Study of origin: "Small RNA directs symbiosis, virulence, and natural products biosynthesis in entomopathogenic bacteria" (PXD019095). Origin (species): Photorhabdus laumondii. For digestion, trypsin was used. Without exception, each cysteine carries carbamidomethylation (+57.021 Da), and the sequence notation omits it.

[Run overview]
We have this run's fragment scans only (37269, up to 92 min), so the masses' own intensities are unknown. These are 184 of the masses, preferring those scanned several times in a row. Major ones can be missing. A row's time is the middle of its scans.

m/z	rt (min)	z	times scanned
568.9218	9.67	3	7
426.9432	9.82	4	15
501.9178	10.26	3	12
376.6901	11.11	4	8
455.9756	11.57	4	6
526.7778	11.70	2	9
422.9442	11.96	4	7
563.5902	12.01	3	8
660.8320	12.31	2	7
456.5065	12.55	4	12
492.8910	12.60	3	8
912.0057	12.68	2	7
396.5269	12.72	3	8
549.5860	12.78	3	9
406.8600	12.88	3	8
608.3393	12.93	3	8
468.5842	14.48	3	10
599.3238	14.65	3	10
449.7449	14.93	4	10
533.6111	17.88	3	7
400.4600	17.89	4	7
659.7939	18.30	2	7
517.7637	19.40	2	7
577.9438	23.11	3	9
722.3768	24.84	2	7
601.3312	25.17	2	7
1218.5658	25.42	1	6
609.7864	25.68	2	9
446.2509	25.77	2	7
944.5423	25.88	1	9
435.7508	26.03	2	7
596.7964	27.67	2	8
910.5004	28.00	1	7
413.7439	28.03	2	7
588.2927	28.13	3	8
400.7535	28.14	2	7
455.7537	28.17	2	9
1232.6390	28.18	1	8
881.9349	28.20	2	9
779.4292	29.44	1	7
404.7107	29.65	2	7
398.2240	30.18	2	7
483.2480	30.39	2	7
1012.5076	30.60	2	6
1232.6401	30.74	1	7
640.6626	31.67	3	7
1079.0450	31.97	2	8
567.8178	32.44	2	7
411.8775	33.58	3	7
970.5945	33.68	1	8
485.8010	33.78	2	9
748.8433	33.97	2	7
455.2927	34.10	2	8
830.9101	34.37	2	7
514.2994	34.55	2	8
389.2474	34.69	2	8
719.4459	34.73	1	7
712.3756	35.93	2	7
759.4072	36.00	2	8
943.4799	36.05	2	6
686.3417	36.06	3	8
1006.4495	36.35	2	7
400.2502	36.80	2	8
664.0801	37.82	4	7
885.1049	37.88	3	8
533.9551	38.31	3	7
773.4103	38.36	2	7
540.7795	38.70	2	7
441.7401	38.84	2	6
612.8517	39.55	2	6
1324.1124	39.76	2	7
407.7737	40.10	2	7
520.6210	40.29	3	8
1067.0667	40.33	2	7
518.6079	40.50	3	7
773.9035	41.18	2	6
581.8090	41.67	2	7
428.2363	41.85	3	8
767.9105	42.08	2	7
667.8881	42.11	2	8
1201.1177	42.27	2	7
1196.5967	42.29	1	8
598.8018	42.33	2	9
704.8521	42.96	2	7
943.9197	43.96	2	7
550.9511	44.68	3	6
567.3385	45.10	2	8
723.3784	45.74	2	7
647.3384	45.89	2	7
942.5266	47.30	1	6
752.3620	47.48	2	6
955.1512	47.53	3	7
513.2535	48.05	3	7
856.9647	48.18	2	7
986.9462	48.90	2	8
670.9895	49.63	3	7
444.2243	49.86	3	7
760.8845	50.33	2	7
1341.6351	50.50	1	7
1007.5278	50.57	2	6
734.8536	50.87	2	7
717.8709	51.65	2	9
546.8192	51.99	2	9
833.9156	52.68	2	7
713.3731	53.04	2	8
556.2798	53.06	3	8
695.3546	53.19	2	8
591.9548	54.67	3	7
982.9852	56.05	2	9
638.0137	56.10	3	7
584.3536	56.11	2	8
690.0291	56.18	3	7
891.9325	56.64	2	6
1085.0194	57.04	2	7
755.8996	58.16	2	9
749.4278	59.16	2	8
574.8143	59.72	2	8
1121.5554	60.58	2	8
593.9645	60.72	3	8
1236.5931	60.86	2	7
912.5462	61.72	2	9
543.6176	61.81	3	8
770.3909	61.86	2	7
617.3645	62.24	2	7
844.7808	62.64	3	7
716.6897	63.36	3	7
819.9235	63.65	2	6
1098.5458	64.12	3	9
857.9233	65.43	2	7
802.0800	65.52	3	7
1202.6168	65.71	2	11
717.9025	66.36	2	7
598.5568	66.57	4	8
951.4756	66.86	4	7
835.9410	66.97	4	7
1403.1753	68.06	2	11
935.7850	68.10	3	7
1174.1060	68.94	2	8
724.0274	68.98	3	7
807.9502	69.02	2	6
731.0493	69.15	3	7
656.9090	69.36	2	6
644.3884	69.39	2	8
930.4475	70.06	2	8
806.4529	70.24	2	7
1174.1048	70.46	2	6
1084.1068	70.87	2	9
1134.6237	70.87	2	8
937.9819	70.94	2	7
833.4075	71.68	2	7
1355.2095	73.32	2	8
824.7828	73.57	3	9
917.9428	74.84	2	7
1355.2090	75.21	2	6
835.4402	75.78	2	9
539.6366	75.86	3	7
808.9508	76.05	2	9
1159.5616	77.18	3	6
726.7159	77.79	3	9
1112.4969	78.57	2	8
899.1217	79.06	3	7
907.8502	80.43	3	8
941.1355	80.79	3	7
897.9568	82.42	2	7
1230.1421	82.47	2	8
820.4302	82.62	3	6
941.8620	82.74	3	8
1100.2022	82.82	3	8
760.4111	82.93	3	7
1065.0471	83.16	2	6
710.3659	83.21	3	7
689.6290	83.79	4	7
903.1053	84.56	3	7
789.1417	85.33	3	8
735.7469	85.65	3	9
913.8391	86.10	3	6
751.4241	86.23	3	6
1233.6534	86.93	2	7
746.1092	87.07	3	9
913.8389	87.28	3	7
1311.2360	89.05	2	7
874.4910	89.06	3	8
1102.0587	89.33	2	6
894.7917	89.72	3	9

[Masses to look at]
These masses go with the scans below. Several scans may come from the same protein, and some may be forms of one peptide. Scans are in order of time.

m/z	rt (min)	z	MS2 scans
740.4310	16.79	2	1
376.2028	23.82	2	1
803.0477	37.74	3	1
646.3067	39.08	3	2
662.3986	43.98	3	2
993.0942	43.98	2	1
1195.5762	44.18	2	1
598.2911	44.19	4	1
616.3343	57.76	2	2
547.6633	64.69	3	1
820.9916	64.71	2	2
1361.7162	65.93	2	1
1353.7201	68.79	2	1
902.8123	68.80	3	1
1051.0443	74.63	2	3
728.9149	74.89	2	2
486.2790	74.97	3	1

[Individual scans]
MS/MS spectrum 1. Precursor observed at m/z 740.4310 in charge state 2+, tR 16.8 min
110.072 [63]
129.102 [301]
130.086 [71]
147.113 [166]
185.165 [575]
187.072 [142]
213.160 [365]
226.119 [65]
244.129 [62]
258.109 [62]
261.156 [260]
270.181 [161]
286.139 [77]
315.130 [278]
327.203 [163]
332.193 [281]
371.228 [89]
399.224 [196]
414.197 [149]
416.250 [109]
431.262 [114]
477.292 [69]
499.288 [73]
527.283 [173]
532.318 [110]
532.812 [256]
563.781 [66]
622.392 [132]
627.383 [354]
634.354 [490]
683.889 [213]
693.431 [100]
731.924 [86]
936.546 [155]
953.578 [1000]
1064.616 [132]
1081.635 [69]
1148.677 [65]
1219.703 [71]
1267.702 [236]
Fragment assignments: 147.113 y1 +K, 261.156 y2 +N, 332.193 y3 +A, 431.262 y4 +V, 627.383 y6 +PV, 953.578 y9 +PTK, 477.292 y9(2+), 1081.635 y10 +Q, 1267.702 y12 +GE, 634.354 y12(2+), 683.889 y13(2+) +V, 213.160 b2 +IV, 270.181 b3 +G, 399.224 b4 +E, 527.283 b5 +Q, 1148.677 b11, 1219.703 b12 +A, 129.102 y1-18, 130.086 y1-17, 244.129 y2-17, 936.546 y9-17, 1064.616 y10-17, 532.318 y10-18(2+), 532.812 y10-17(2+), 185.165 a2, 371.228 a4, 499.288 a5, 731.924 prec-17(2+), 187.072 int. GE, 226.119 int. QP, 258.109 int. EQ, 286.139 int. VGE, 315.130 int. GEQ, 327.203 int. PTK, 414.197 int. VGEQ, 622.392 int. PTKPVV
Ranking:
  IVGEQPTKPVVANK (prob. 99%)
Protein: Der GTPase-activating protein YihI (yihI, Q7N9T4)

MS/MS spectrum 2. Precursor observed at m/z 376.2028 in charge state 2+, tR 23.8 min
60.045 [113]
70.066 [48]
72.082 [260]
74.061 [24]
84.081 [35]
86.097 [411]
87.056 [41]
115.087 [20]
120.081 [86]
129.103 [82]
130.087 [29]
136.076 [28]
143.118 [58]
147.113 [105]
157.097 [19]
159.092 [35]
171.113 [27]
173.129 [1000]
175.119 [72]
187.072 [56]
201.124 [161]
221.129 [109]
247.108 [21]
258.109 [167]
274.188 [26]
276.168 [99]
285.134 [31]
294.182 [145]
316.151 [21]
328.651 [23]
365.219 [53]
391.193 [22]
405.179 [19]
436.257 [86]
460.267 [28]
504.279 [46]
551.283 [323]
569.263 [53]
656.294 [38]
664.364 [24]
Fragment assignments: 147.113 y1 +K, 294.182 y2 +F, 365.219 y3 +A, 436.257 y4 +A, 551.283 y5 +D, 664.364 y6 +L, 201.124 b2 +SL, 316.151 b3 +D, 129.103 y1-18, 130.087 y1-17, 276.168 y2-18, 60.045 a1, 173.129 a2, 187.072 int. DA, 258.109 int. DAA, 405.179 int. DAAF, 84.081 immonium K-17, 86.097 immonium L/I, 120.081 immonium F
Ranking:
  SLDAAFK (prob. 99%)
Protein: Thiol:disulfide interchange protein (dsbC, A0A6L9JPC6)

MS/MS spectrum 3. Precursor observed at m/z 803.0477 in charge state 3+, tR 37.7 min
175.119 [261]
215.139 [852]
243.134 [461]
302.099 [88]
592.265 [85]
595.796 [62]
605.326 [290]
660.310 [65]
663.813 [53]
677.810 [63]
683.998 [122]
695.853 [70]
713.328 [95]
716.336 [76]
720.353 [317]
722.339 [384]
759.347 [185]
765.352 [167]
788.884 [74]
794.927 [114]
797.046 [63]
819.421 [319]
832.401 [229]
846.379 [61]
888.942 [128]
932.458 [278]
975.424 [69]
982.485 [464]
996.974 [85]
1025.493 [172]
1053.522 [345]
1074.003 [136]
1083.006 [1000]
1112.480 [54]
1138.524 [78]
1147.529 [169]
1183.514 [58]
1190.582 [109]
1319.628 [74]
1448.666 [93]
Fragment assignments: 175.119 y1 +R, 605.326 y5, 720.353 y6 +D, 819.421 y7 +V, 982.485 y8 +Y, 1053.522 y9 +A, 1190.582 y10 +H, 595.796 y10(2+), 1319.628 y11 +E, 660.310 y11(2+), 1448.666 y12 +E, 788.884 y13(2+) +K, 832.401 y14(2+) +S, 888.942 y15(2+) +L, 932.458 y16(2+) +S, 996.974 y17(2+) +E, 1025.493 y18(2+) +G, 683.998 y18(3+), 1083.006 y19(2+) +N(+0.98), 722.339 y19(3+), 1147.529 y20(2+) +E, 765.352 y20(3+), 243.134 b2 +LE, 677.810 b12(2+), 713.328 b13(2+) +A, 1074.003 y19-18(2+), 1138.524 y20-18(2+), 215.139 a2, 797.046 prec-18(3+), 302.099 int. EN(+0.98)G
Ranking:
  LEN(+0.98)GESLSKEEHAYVDTTLDR (prob. 99%)
Protein: Der GTPase-activating protein YihI (yihI, Q7N9T4)

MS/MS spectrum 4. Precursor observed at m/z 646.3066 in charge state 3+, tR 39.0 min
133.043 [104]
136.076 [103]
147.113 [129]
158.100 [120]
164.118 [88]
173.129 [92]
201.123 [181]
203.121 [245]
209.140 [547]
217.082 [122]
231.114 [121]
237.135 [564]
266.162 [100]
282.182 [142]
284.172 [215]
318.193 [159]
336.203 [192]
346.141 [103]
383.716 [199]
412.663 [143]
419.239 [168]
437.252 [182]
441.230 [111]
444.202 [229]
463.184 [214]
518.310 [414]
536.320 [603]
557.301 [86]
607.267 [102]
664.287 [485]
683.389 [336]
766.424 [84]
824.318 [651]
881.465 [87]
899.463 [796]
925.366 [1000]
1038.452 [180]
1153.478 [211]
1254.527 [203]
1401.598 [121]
Fragment assignments: 147.113 y1 +K, 284.172 y2 +H, 444.202 y3 +C, 607.267 y4 +Y, 664.287 y5 +G, 824.318 y6 +C, 412.663 y6(2+), 925.366 y7 +T, 463.184 y7(2+), 1038.452 y8 +I, 1153.478 y9 +D, 1254.527 y10 +T, 1401.598 y11 +F, 237.135 b2 +HV, 336.203 b3 +V, 437.252 b4 +T, 536.320 b5 +V, 683.389 b6 +F, 899.463 b8 +TD, 557.301 b10(2+) +IT, 266.162 y2-18, 318.193 b3-18, 419.239 b4-18, 518.310 b5-18, 766.424 b7-18, 383.716 b7-18(2+), 441.230 b8-18(2+), 209.140 a2, 173.129 int. VT-28, 201.123 int. VT, 217.082 int. TD, 133.043 immonium C(cam), 136.076 immonium Y
Ranking:
  HVVTVFTDITCGYCHK (prob. 99%)
Protein: Thiol:disulfide interchange protein (dsbC, A0A6L9JPC6)

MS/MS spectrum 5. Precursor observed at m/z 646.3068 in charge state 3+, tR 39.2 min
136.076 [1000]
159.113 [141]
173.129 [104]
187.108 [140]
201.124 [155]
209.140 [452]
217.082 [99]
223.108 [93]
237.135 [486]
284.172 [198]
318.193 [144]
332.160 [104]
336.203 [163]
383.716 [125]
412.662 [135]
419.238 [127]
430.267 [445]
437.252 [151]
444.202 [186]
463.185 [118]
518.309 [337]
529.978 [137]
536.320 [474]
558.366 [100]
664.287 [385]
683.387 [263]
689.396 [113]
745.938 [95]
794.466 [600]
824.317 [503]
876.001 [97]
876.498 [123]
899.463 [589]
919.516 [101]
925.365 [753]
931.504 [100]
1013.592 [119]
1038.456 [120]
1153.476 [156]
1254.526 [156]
Same precursor as scan 4 and at about the same time. The peaks in common include that scan's y5, y6, y6(2+), y7, y7(2+), y8, y9 and y10.
Fragment assignments: 284.172 y2 +HK, 444.202 y3 +C, 664.287 y5 +GY, 824.317 y6 +C, 412.662 y6(2+), 925.365 y7 +T, 463.185 y7(2+), 1038.456 y8 +I, 1153.476 y9 +D, 1254.526 y10 +T, 237.135 b2 +HV, 336.203 b3 +V, 437.252 b4 +T, 536.320 b5 +V, 683.387 b6 +F, 899.463 b8 +TD, 318.193 b3-18, 419.238 b4-18, 518.309 b5-18, 383.716 b7-18(2+), 209.140 a2, 173.129 int. VT-28, 201.124 int. VT, 217.082 int. TD, 136.076 immonium Y
Ranking:
  HVVTVFTDITCGYCHK (prob. 99%)
Protein: Thiol:disulfide interchange protein (dsbC, A0A6L9JPC6)

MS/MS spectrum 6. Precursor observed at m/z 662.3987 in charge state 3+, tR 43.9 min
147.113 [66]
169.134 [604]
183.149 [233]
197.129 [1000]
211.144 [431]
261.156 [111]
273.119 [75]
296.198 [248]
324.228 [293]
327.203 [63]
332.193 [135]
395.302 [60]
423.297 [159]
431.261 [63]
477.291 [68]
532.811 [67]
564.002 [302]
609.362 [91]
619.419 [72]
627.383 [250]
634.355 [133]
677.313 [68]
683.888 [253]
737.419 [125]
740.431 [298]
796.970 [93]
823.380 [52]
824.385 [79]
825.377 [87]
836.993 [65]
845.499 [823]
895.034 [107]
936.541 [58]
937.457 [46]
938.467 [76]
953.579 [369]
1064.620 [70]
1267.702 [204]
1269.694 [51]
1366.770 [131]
Against scan 1, this peptide measures about 505.33 Da heavier. Recurring here: scan 1's y3, y4, y6, y9, y9(2+), y12, y12(2+) and y13(2+).
Fragment assignments: 147.113 y1 +K, 261.156 y2 +N, 332.193 y3 +A, 431.261 y4 +V, 627.383 y6 +PV, 953.579 y9 +PTK, 477.291 y9(2+), 1267.702 y12 +GEQ, 634.355 y12(2+), 1366.770 y13 +V, 683.888 y13(2+), 740.431 y14(2+) +I, 796.970 y15(2+) +L, 845.499 y16(2+) +P, 564.002 y16(3+), 895.034 y17(2+) +V, 197.129 b2 +VP, 296.198 b3 +V, 619.419 b6 +PLI, 1064.620 y10-17, 532.811 y10-17(2+), 836.993 y16-17(2+), 169.134 a2, 183.149 int. PL-28, 211.144 int. PL, 324.228 int. PLI, 327.203 int. PTK, 423.297 int. VPLI, 609.362 int. PLIVGE
Ranking:
  VPVPLIVGEQPTKPVVANK (prob. 99%)
Protein: Der GTPase-activating protein YihI (yihI, Q7N9T4)

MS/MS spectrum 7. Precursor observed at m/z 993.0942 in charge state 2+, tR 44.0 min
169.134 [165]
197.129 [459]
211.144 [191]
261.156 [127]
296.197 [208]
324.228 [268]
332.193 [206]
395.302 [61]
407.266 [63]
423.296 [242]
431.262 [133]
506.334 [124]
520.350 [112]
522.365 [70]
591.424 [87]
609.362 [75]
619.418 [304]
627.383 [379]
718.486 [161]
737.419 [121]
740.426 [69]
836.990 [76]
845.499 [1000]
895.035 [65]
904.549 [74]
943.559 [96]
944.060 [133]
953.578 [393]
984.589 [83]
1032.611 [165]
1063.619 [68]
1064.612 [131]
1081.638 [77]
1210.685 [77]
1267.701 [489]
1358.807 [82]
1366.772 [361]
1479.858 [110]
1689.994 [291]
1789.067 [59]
Same neutral mass as scan 6, in a different charge state and at about the same time. Shared peaks include scan 6's y4, y6, y9, y12, y13, y14(2+), y16(2+) and y17(2+).
Fragment assignments: 261.156 y2 +NK, 332.193 y3 +A, 431.262 y4 +V, 627.383 y6 +PV, 953.578 y9 +PTK, 1081.638 y10 +Q, 1210.685 y11 +E, 1267.701 y12 +G, 1366.772 y13 +V, 1479.858 y14 +I, 740.426 y14(2+), 1689.994 y16 +PL, 845.499 y16(2+), 1789.067 y17 +V, 895.035 y17(2+), 943.559 y18(2+) +P, 197.129 b2 +VP, 296.197 b3 +V, 506.334 b5 +PL, 619.418 b6 +I, 718.486 b7 +V, 904.549 b9 +GE, 1032.611 b10 +Q, 1358.807 b13 +PTK, 1063.619 y10-18, 1064.612 y10-17, 836.990 y16-17(2+), 169.134 a2, 591.424 a6, 984.589 prec-17(2+), 211.144 int. PL, 324.228 int. PLI, 407.266 int. PVPL, 423.296 int. VPLI, 520.350 int. PVPLI, 609.362 int. PLIVGE, 944.060 y18(2+) 13C
Ranking:
  VPVPLIVGEQPTKPVVANK (prob. 99%)
Protein: Der GTPase-activating protein YihI (yihI, Q7N9T4)

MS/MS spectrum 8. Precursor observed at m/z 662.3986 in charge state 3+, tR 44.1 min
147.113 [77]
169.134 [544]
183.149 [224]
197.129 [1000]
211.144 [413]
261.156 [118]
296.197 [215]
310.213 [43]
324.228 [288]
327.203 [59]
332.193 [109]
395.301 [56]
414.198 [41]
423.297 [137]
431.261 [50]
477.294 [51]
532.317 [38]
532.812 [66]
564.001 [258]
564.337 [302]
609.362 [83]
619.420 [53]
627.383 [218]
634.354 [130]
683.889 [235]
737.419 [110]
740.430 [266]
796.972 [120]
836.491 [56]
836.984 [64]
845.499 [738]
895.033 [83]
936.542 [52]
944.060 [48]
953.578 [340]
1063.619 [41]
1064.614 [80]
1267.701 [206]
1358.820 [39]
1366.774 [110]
Same neutral mass as scan 7, in a different charge state and at about the same time. Shared peaks include scan 7's y4, y6, y9, y12, y13, y14(2+), y16(2+) and y17(2+).
Fragment assignments: 147.113 y1 +K, 261.156 y2 +N, 332.193 y3 +A, 431.261 y4 +V, 627.383 y6 +PV, 953.578 y9 +PTK, 477.294 y9(2+), 1267.701 y12 +GEQ, 634.354 y12(2+), 1366.774 y13 +V, 683.889 y13(2+), 740.430 y14(2+) +I, 796.972 y15(2+) +L, 845.499 y16(2+) +P, 564.001 y16(3+), 895.033 y17(2+) +V, 197.129 b2 +VP, 296.197 b3 +V, 619.420 b6 +PLI, 1063.619 y10-18, 1064.614 y10-17, 532.317 y10-18(2+), 532.812 y10-17(2+), 836.491 y16-18(2+), 836.984 y16-17(2+), 169.134 a2, 183.149 int. PL-28, 211.144 int. PL, 310.213 int. VPL, 324.228 int. PLI, 327.203 int. PTK, 414.198 int. VGEQ, 423.297 int. VPLI, 609.362 int. PLIVGE, 564.337 y16(3+) 13C
Ranking:
  VPVPLIVGEQPTKPVVANK (prob. 99%)
Protein: Der GTPase-activating protein YihI (yihI, Q7N9T4)

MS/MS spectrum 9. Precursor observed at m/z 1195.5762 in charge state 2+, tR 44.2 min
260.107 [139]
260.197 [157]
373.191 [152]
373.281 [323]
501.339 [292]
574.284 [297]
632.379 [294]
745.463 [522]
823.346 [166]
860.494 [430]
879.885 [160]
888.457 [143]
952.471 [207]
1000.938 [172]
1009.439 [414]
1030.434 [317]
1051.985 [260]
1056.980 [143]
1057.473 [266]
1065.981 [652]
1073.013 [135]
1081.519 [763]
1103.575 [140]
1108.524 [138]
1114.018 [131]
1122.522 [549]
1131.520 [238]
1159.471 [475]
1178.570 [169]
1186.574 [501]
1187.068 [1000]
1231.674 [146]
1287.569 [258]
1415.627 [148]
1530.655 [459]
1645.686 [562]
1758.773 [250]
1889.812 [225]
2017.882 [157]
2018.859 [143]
Fragment assignments: 260.197 y2 +LK, 373.281 y3 +L, 501.339 y4 +Q, 632.379 y5 +M, 745.463 y6 +I, 860.494 y7 +D, 1103.575 y9 +QD, 1231.674 y10 +K, 952.471 y15(2+), 1081.519 y17(2+) +EE, 1030.434 b8, 1159.471 b9 +E, 1287.569 b10 +K, 1415.627 b11 +Q, 1530.655 b12 +D, 1645.686 b13 +D, 823.346 b13(2+), 1758.773 b14 +I, 879.885 b14(2+), 1889.812 b15 +M, 2017.882 b16 +Q, 1009.439 b16(2+), 1065.981 b17(2+) +L, 1122.522 b18(2+) +L, 1073.013 y17-17(2+), 1056.980 b17-18(2+), 1057.473 b17-17(2+), 1114.018 b18-17(2+), 1186.574 prec-18(2+), 1187.068 prec-17(2+), 260.107 int. MQ, 373.191 int. IMQ, 2018.859 b16 13C
Ranking:
  LDEEEREEEKQDDIMQLLK (prob. 99%)
Protein: Der GTPase-activating protein YihI (yihI, Q7N9T4)

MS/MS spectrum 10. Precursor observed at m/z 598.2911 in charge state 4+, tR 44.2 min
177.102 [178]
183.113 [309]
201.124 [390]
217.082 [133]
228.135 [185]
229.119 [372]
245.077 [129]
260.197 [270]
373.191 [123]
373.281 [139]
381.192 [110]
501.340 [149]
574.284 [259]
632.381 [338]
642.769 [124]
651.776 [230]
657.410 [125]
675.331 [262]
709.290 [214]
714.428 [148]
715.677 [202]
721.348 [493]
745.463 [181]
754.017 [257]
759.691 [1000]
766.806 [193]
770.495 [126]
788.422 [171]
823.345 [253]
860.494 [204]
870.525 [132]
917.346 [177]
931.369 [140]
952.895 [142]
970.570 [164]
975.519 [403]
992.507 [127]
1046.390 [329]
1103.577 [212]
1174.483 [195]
Same neutral mass as scan 9, at another charge and at about the same time. Shared peaks include scan 9's b13(2+), y2, y3, y4, y5, y6, y7 and y9.
Fragment assignments: 260.197 y2 +LK, 373.281 y3 +L, 501.340 y4 +Q, 632.381 y5 +M, 745.463 y6 +I, 860.494 y7 +D, 975.519 y8 +D, 1103.577 y9 +Q, 721.348 y17(3+), 759.691 y18(3+) +D, 229.119 b2 +LD, 823.345 b13(2+), 201.124 a2, 217.082 int. DE-28, 245.077 int. DE, 373.191 int. IMQ
Ranking:
  LDEEEREEEKQDDIMQLLK (prob. 99%)
Protein: Der GTPase-activating protein YihI (yihI, Q7N9T4)
Likely also present: GFGFITPADGSK, charge 2, m/z 598.80; its peaks: 574.284 y6, 675.331 y7, 788.422 y8, 992.507 y10

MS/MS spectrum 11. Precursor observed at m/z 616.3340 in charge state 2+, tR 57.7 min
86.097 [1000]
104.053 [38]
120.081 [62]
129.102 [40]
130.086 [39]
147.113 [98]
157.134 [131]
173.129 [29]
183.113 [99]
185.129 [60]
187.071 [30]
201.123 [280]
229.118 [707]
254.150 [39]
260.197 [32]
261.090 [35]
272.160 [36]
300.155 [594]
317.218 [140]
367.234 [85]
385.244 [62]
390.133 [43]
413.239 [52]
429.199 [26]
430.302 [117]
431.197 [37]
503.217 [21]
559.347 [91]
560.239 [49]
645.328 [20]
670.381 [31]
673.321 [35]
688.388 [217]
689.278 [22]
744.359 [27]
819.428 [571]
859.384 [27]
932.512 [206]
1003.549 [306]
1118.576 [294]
Fragment assignments: 147.113 y1 +K, 260.197 y2 +I, 317.218 y3 +G, 430.302 y4 +L, 559.347 y5 +E, 688.388 y6 +E, 819.428 y7 +M, 932.512 y8 +L, 1003.549 y9 +A, 1118.576 y10 +D, 229.118 b2 +ID, 300.155 b3 +A, 413.239 b4 +L, 673.321 b6 +ME, 129.102 y1-18, 130.086 y1-17, 670.381 y6-18, 201.123 a2, 272.160 a3, 385.244 a4, 645.328 a6, 157.134 int. AL-28, 185.129 int. AL, 187.071 int. DA, 261.090 int. ME, 390.133 int. MEE, 429.199 int. EELG, 431.197 int. DALM, 503.217 int. LMEE, 86.097 immonium L/I, 104.053 immonium M
Ranking:
  IDALMEELGIK (prob. 99%)
Protein: Der GTPase-activating protein YihI (yihI, Q7N9T4)

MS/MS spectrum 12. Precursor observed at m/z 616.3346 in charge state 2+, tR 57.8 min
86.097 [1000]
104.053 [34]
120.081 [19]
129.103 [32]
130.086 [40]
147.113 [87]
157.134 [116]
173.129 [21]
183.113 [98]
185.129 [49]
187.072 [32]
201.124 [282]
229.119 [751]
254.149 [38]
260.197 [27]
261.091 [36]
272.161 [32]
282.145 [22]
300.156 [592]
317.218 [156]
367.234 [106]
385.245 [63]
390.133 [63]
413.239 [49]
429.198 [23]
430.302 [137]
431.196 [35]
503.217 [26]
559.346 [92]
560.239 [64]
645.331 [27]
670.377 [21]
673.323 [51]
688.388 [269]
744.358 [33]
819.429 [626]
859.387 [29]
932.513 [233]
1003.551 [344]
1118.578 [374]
The same precursor as scan 11 and at about the same time. The peaks in common include scan 11's y3, y4, y5, y6, y7, y8, y9 and y10.
Fragment assignments: 147.113 y1 +K, 260.197 y2 +I, 317.218 y3 +G, 430.302 y4 +L, 559.346 y5 +E, 688.388 y6 +E, 819.429 y7 +M, 932.513 y8 +L, 1003.551 y9 +A, 1118.578 y10 +D, 229.119 b2 +ID, 300.156 b3 +A, 413.239 b4 +L, 673.323 b6 +ME, 129.103 y1-18, 130.086 y1-17, 670.377 y6-18, 282.145 b3-18, 201.124 a2, 272.161 a3, 385.245 a4, 645.331 a6, 157.134 int. AL-28, 185.129 int. AL, 187.072 int. DA, 261.091 int. ME, 390.133 int. MEE, 429.198 int. EELG, 431.196 int. DALM, 503.217 int. LMEE, 86.097 immonium L/I, 104.053 immonium M
Ranking:
  IDALMEELGIK (prob. 99%)
Protein: Der GTPase-activating protein YihI (yihI, Q7N9T4)

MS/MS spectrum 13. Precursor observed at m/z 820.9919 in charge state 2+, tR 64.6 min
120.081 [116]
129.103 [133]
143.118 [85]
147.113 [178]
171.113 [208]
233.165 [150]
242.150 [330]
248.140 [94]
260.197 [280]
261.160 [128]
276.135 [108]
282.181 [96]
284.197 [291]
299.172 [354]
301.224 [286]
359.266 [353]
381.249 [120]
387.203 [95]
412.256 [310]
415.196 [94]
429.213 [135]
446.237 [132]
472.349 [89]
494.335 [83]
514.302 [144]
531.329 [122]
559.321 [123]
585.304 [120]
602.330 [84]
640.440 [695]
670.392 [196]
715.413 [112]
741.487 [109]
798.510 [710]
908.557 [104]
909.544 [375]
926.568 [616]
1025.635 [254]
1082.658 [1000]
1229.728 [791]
Fragment assignments: 147.113 y1 +K, 260.197 y2 +L, 359.266 y3 +V, 472.349 y4 +I, 640.440 y6 +PA, 741.487 y7 +T, 798.510 y8 +G, 926.568 y9 +Q, 1025.635 y10 +V, 1082.658 y11 +G, 1229.728 y12 +F, 171.113 b2 +LG, 284.197 b3 +L, 412.256 b4 +Q, 559.321 b5 +F, 715.413 b7 +GV, 129.103 y1-18, 908.557 y9-18, 909.544 y9-17, 670.392 y13-18(2+), 143.118 a2, 531.329 a5, 242.150 int. LQ, 248.140 int. QF-28, 276.135 int. QF, 282.181 int. PAI, 299.172 int. GLQ, 381.249 int. PAIV, 446.237 int. GLQF, 494.335 int. PAIVL, 120.081 immonium F
Ranking:
  LGLQFGVQGTPAIVLK (prob. 99%)
Protein: Thiol:disulfide interchange protein (dsbC, A0A6L9JPC6)

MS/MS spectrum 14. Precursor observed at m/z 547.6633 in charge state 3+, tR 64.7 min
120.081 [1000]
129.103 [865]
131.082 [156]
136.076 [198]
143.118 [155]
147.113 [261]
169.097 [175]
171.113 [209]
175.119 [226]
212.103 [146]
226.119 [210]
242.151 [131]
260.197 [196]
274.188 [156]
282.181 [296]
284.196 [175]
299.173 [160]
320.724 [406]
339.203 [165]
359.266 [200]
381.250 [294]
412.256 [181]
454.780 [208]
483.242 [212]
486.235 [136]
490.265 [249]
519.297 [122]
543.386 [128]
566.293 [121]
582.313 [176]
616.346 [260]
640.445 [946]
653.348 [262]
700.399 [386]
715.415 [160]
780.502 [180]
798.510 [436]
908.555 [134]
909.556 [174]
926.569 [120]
The same neutral mass as scan 13, at another charge and at about the same time. The peaks in common include scan 13's b4, b7, y1, y2, y3, y6, y8 and y9.
Fragment assignments: 147.113 y1 +K, 260.197 y2 +L, 359.266 y3 +V, 543.386 y5 +AI, 640.445 y6 +P, 320.724 y6(2+), 798.510 y8 +GT, 926.569 y9 +Q, 171.113 b2 +LG, 284.196 b3 +L, 412.256 b4 +Q, 616.346 b6 +FG, 715.415 b7 +V, 129.103 y1-18, 780.502 y8-18, 908.555 y9-18, 454.780 y9-18(2+), 143.118 a2, 169.097 int. PA, 242.151 int. LQ, 282.181 int. PAI, 299.173 int. GLQ, 381.250 int. PAIV, 120.081 immonium F
Ranking:
  LGLQFGVQGTPAIVLK (prob. 99%)
Protein: Thiol:disulfide interchange protein (dsbC, A0A6L9JPC6)

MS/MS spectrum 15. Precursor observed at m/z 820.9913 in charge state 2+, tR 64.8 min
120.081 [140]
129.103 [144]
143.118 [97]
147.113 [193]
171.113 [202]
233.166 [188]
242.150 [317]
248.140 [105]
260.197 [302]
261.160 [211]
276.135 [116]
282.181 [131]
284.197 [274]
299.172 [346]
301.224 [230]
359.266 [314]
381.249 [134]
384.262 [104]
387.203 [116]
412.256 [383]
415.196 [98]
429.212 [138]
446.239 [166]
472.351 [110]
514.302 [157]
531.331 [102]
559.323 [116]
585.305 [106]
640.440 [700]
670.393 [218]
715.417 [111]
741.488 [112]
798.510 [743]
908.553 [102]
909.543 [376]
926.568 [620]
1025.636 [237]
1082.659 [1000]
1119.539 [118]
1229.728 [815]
The same neutral mass as scan 14, at another charge and at about the same time. Shared peaks include scan 14's b4, b7, y1, y2, y3, y6, y8 and y9.
Fragment assignments: 147.113 y1 +K, 260.197 y2 +L, 359.266 y3 +V, 472.351 y4 +I, 640.440 y6 +PA, 741.488 y7 +T, 798.510 y8 +G, 926.568 y9 +Q, 1025.636 y10 +V, 1082.659 y11 +G, 1229.728 y12 +F, 171.113 b2 +LG, 284.197 b3 +L, 412.256 b4 +Q, 559.323 b5 +F, 715.417 b7 +GV, 129.103 y1-18, 908.553 y9-18, 909.543 y9-17, 670.393 y13-18(2+), 143.118 a2, 384.262 a4, 531.331 a5, 242.150 int. LQ, 248.140 int. QF-28, 276.135 int. QF, 282.181 int. PAI, 299.172 int. GLQ, 381.249 int. PAIV, 446.239 int. GLQF, 120.081 immonium F
Ranking:
  LGLQFGVQGTPAIVLK (prob. 99%)
Protein: Thiol:disulfide interchange protein (dsbC, A0A6L9JPC6)

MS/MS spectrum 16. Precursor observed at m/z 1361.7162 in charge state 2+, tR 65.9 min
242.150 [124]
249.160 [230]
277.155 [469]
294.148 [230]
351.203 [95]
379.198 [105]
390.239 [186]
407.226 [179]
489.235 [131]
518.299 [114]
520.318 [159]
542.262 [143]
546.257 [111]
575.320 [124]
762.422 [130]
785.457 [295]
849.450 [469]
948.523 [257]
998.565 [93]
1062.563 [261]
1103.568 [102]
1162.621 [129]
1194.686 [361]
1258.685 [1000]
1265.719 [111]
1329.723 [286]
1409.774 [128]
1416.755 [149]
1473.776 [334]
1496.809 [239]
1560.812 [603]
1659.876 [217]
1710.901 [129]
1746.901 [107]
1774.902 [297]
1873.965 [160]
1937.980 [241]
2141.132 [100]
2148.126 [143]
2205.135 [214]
Fragment assignments: 294.148 y2 +M(+15.99)K, 520.318 y4 +LL, 762.422 y6 +NQ, 849.450 y7 +S, 1062.563 y9 +NV, 1258.685 y11 +PV, 1329.723 y12 +A, 1416.755 y13 +S, 1473.776 y14 +G, 1560.812 y15 +S, 1659.876 y16 +V, 1937.980 y18 +YD, 2148.126 y20 +PI, 2205.135 y21 +G, 277.155 b2 +YL, 390.239 b3 +L, 518.299 b4 +Q, 575.320 b5 +G, 785.457 b7 +PI, 948.523 b8 +Y, 1162.621 b10 +DV, 1774.902 b17, 1873.965 b18 +V, 998.565 y9-64, 1194.686 y11-64, 1265.719 y12-64, 1409.774 y14-64, 1496.809 y15-64, 1710.901 y17-64, 2141.132 y21-64, 249.160 a2, 1746.901 a17, 242.150 int. LQ, 489.235 int. PIYD
Ranking:
  YLLQGPIYDVSGSAPVNVSNQLLM(+15.99)K (prob. 99%)
Protein: Thiol:disulfide interchange protein (dsbC, A0A6L9JPC6)

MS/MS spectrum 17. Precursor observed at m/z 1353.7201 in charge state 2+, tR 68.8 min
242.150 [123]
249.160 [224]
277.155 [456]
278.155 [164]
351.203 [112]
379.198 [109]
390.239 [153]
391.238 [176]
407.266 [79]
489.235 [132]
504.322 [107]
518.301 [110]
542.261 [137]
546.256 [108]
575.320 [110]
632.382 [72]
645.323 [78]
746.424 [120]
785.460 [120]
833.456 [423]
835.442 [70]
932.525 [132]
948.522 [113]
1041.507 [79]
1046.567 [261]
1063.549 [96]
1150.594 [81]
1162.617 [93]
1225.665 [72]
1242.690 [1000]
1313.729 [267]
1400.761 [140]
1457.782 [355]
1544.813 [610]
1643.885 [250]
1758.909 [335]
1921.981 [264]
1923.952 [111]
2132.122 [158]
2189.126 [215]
Against scan 16, this peptide measures about 15.99 Da lighter. Recurring here: that scan's b2, b3, b4, b5, b7, b8 and b10. Shifted by that mass: that scan's y2 to 278.155, y4 to 504.322, y6 to 746.424, y7 to 833.456, y9 to 1046.567.
Fragment assignments: 278.155 y2 +MK, 391.238 y3 +L, 504.322 y4 +L, 632.382 y5 +Q, 746.424 y6 +N, 833.456 y7 +S, 932.525 y8 +V, 1046.567 y9 +N, 1242.690 y11 +PV, 1313.729 y12 +A, 1400.761 y13 +S, 1457.782 y14 +G, 1544.813 y15 +S, 1643.885 y16 +V, 1758.909 y17 +D, 1921.981 y18 +Y, 2132.122 y20 +PI, 2189.126 y21 +G, 277.155 b2 +YL, 390.239 b3 +L, 518.301 b4 +Q, 575.320 b5 +G, 785.460 b7 +PI, 948.522 b8 +Y, 1063.549 b9 +D, 1162.617 b10 +V, 1225.665 y11-17, 1150.594 y22-17(2+), 249.160 a2, 242.150 int. LQ, 489.235 int. PIYD
Ranking:
  YLLQGPIYDVSGSAPVNVSNQLLMK (prob. 99%)
Protein: Thiol:disulfide interchange protein (dsbC, A0A6L9JPC6)

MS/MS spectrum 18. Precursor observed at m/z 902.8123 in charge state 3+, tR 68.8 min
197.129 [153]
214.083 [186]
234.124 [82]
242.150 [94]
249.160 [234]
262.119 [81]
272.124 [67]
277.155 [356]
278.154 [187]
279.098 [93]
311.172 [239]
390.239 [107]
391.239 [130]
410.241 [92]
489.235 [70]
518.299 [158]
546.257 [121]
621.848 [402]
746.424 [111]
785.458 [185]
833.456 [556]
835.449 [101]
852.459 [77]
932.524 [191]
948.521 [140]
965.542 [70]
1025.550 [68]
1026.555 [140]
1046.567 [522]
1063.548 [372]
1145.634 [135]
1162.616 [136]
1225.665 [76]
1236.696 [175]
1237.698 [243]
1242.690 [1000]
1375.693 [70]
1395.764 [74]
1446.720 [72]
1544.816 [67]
The same neutral mass as scan 17, at another charge and at about the same time. Shared peaks include scan 17's y2, y3, y6, y7, y8, y9, y11 and y15.
Fragment assignments: 278.154 y2 +MK, 391.239 y3 +L, 746.424 y6 +NQL, 833.456 y7 +S, 932.524 y8 +V, 1046.567 y9 +N, 1145.634 y10 +V, 1242.690 y11 +P, 621.848 y11(2+), 1544.816 y15, 277.155 b2 +YL, 390.239 b3 +L, 518.299 b4 +Q, 785.458 b7 +GPI, 948.521 b8 +Y, 1063.548 b9 +D, 1162.616 b10 +V, 1225.665 y11-17, 1375.693 b13-18, 1446.720 b14-18, 249.160 a2, 197.129 int. PV, 242.150 int. LQ, 279.098 int. YD, 311.172 int. PVN, 410.241 int. PVNV, 489.235 int. PIYD
Ranking:
  YLLQGPIYDVSGSAPVNVSNQLLMK (prob. 99%)
Protein: Thiol:disulfide interchange protein (dsbC, A0A6L9JPC6)

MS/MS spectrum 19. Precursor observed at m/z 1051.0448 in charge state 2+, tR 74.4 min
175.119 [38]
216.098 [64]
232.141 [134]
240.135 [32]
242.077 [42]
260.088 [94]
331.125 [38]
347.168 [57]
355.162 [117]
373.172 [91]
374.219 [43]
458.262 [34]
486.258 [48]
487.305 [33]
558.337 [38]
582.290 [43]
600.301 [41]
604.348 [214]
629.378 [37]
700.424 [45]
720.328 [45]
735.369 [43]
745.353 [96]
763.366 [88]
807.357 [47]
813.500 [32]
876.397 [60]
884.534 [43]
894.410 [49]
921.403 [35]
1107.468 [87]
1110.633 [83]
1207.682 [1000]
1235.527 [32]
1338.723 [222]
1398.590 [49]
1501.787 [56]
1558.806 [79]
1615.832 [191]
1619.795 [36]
Fragment assignments: 175.119 y1 +R, 374.219 y3 +AQ, 487.305 y4 +L, 558.337 y5 +A, 629.378 y6 +A, 813.500 y8 +LA, 884.534 y9 +A, 1110.633 y11 +PE, 1207.682 y12 +P, 604.348 y12(2+), 1338.723 y13 +M, 1501.787 y14 +Y, 1558.806 y15 +G, 1615.832 y16 +G, 260.088 b3 +DGS, 373.172 b4 +L, 486.258 b5 +L, 600.301 b7 +GG, 763.366 b8 +Y, 894.410 b9 +M, 242.077 b3-18, 355.162 b4-18, 582.290 b7-18, 745.353 b8-18, 876.397 b9-18, 458.262 a5, 735.369 a8
Ranking:
  DGSLLGGYMPPEALAAALAQR (prob. 99%)
Protein: Thiol:disulfide interchange protein (dsbC, A0A6L9JPC6)

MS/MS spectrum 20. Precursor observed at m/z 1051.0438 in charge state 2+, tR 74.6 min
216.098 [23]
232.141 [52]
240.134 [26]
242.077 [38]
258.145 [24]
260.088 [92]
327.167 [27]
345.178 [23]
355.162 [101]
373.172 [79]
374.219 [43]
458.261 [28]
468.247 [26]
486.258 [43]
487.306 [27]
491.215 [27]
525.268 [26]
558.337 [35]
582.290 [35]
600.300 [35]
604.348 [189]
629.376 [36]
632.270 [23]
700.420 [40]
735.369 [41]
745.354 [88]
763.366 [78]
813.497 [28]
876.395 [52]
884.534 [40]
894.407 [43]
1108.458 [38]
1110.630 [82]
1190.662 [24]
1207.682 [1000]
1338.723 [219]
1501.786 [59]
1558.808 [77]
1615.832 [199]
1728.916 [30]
Same precursor as scan 19 and at about the same time. Recurring here: that scan's y9, y11, y12, y12(2+), y13, y14, y15 and y16.
Fragment assignments: 374.219 y3 +AQR, 487.306 y4 +L, 558.337 y5 +A, 629.376 y6 +A, 813.497 y8 +LA, 884.534 y9 +A, 1110.630 y11 +PE, 1207.682 y12 +P, 604.348 y12(2+), 1338.723 y13 +M, 1501.786 y14 +Y, 1558.808 y15 +G, 1615.832 y16 +G, 1728.916 y17 +L, 260.088 b3 +DGS, 373.172 b4 +L, 486.258 b5 +L, 600.300 b7 +GG, 763.366 b8 +Y, 894.407 b9 +M, 1190.662 y12-17, 242.077 b3-18, 355.162 b4-18, 468.247 b5-18, 525.268 b6-18, 582.290 b7-18, 745.354 b8-18, 876.395 b9-18, 345.178 a4, 458.261 a5, 735.369 a8, 240.134 int. GSL-18, 258.145 int. GSL
Ranking:
  DGSLLGGYMPPEALAAALAQR (prob. 99%)
Protein: Thiol:disulfide interchange protein (dsbC, A0A6L9JPC6)

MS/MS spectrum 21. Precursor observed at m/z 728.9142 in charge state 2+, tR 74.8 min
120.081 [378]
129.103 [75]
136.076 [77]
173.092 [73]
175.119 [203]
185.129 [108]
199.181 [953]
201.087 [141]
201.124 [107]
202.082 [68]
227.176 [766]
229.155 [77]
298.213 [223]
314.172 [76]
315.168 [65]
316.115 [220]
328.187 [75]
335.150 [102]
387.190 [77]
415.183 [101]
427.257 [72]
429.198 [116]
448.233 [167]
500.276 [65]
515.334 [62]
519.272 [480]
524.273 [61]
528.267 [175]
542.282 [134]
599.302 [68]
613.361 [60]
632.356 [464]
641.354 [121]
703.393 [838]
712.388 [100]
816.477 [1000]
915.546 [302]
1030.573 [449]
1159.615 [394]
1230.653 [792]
Fragment assignments: 175.119 y1 +R, 335.150 y2 +C, 448.233 y3 +L, 519.272 y4 +A, 632.356 y5 +I, 703.393 y6 +A, 816.477 y7 +L, 915.546 y8 +V, 1030.573 y9 +D, 1159.615 y10 +E, 1230.653 y11 +A, 227.176 b2 +LL, 298.213 b3 +A, 427.257 b4 +E, 542.282 b5 +D, 641.354 b6 +V, 524.273 b5-18, 199.181 a2, 613.361 a6, 173.092 int. AE-28, 185.129 int. LA, 201.087 int. AE, 314.172 int. LAE, 316.115 int. AED, 328.187 int. DVL, 415.183 int. AEDV, 429.198 int. LAED
Ranking:
  LLAEDVLAIALCR (prob. 99%)
Protein: Transcriptional regulator (GPY51_18390, A0A6L9JSI3)

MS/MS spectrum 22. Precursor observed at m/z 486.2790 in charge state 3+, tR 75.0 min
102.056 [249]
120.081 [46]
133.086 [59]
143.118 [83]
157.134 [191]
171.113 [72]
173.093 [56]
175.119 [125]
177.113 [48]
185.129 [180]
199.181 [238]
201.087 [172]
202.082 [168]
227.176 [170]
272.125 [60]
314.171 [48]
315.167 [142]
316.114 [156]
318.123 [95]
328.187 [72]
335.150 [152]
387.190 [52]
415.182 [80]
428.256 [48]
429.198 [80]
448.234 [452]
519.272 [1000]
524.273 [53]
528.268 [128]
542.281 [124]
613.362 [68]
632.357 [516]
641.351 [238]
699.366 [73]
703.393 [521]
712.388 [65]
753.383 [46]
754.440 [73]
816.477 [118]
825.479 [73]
Same neutral mass as scan 21, in a different charge state and at about the same time. The peaks in common include scan 21's b6, y1, y2, y3, y4, y5, y6 and y7.
Fragment assignments: 175.119 y1 +R, 335.150 y2 +C, 448.234 y3 +L, 519.272 y4 +A, 632.357 y5 +I, 703.393 y6 +A, 816.477 y7 +L, 227.176 b2 +LL, 542.281 b5 +AED, 641.351 b6 +V, 754.440 b7 +L, 825.479 b8 +A, 318.123 y2-17, 524.273 b5-18, 199.181 a2, 613.362 a6, 157.134 int. LA-28, 173.093 int. AE-28, 185.129 int. LA, 201.087 int. AE, 314.171 int. LAE, 316.114 int. AED, 328.187 int. DVL, 415.182 int. AEDV, 429.198 int. LAED, 102.056 immonium E
Ranking:
  LLAEDVLAIALCR (prob. 99%)
Protein: Transcriptional regulator (GPY51_18390, A0A6L9JSI3)

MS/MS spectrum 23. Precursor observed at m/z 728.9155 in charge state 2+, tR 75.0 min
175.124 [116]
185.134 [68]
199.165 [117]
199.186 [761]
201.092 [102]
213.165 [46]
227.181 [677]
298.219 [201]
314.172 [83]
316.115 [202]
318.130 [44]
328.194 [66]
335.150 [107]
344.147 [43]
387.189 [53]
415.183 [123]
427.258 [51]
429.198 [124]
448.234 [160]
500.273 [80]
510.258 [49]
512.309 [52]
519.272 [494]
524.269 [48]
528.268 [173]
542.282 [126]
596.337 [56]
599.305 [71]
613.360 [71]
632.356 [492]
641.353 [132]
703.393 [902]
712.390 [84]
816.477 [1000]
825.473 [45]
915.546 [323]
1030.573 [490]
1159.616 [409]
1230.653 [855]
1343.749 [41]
The same neutral mass as scan 22, in a different charge state and at about the same time. Recurring here: that scan's b6, b8, y2, y3, y4, y5, y6 and y7.
Fragment assignments: 335.150 y2 +CR, 448.234 y3 +L, 519.272 y4 +A, 632.356 y5 +I, 703.393 y6 +A, 816.477 y7 +L, 915.546 y8 +V, 1030.573 y9 +D, 1159.616 y10 +E, 1230.653 y11 +A, 1343.749 y12 +L, 427.258 b4, 542.282 b5 +D, 641.353 b6 +V, 825.473 b8 +LA, 524.269 b5-18, 613.360 a6, 314.172 int. LAE, 316.115 int. AED, 344.147 int. EDV, 415.183 int. AEDV, 429.198 int. LAED
Ranking:
  LLAEDVLAIALCR (prob. 99%)
Protein: Transcriptional regulator (GPY51_18390, A0A6L9JSI3)

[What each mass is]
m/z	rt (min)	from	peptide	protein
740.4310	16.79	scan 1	IVGEQPTKPVVANK	yihI
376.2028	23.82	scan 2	SLDAAFK	dsbC
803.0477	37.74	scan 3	LEN(+0.98)GESLSKEEHAYVDTTLDR	yihI
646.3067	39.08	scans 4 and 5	HVVTVFTDITCGYCHK	dsbC
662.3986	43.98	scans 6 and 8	VPVPLIVGEQPTKPVVANK	yihI
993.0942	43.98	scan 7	VPVPLIVGEQPTKPVVANK	yihI
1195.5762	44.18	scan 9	LDEEEREEEKQDDIMQLLK	yihI
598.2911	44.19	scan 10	LDEEEREEEKQDDIMQLLK	yihI
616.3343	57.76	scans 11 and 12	IDALMEELGIK	yihI
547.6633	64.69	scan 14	LGLQFGVQGTPAIVLK	dsbC
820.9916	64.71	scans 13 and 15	LGLQFGVQGTPAIVLK	dsbC
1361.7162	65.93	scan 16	YLLQGPIYDVSGSAPVNVSNQLLM(+15.99)K	dsbC
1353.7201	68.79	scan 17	YLLQGPIYDVSGSAPVNVSNQLLMK	dsbC
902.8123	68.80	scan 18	YLLQGPIYDVSGSAPVNVSNQLLMK	dsbC
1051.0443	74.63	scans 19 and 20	DGSLLGGYMPPEALAAALAQR	dsbC
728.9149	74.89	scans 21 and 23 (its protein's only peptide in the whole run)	LLAEDVLAIALCR	Transcriptional regulator (A0A6L9JSI3) (rests on one peptide)
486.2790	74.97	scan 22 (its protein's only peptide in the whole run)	LLAEDVLAIALCR	Transcriptional regulator (A0A6L9JSI3) (rests on one peptide)

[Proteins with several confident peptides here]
- Scans 1, 3, 6, 7, 8, 9, 10, 11 and 12: 5 peptides of Der GTPase-activating protein YihI (yihI, Q7N9T4). These scans cover residues 70-88 and 117-167 of its 169 residues.
- Scans 2, 4, 5, 13, 14, 15, 16, 17, 18, 19 and 20: 5 peptides of Thiol:disulfide interchange protein (dsbC, A0A6L9JPC6). These scans cover residues 66-90, 109-124, 169-175 and 195-231 of its 235 residues.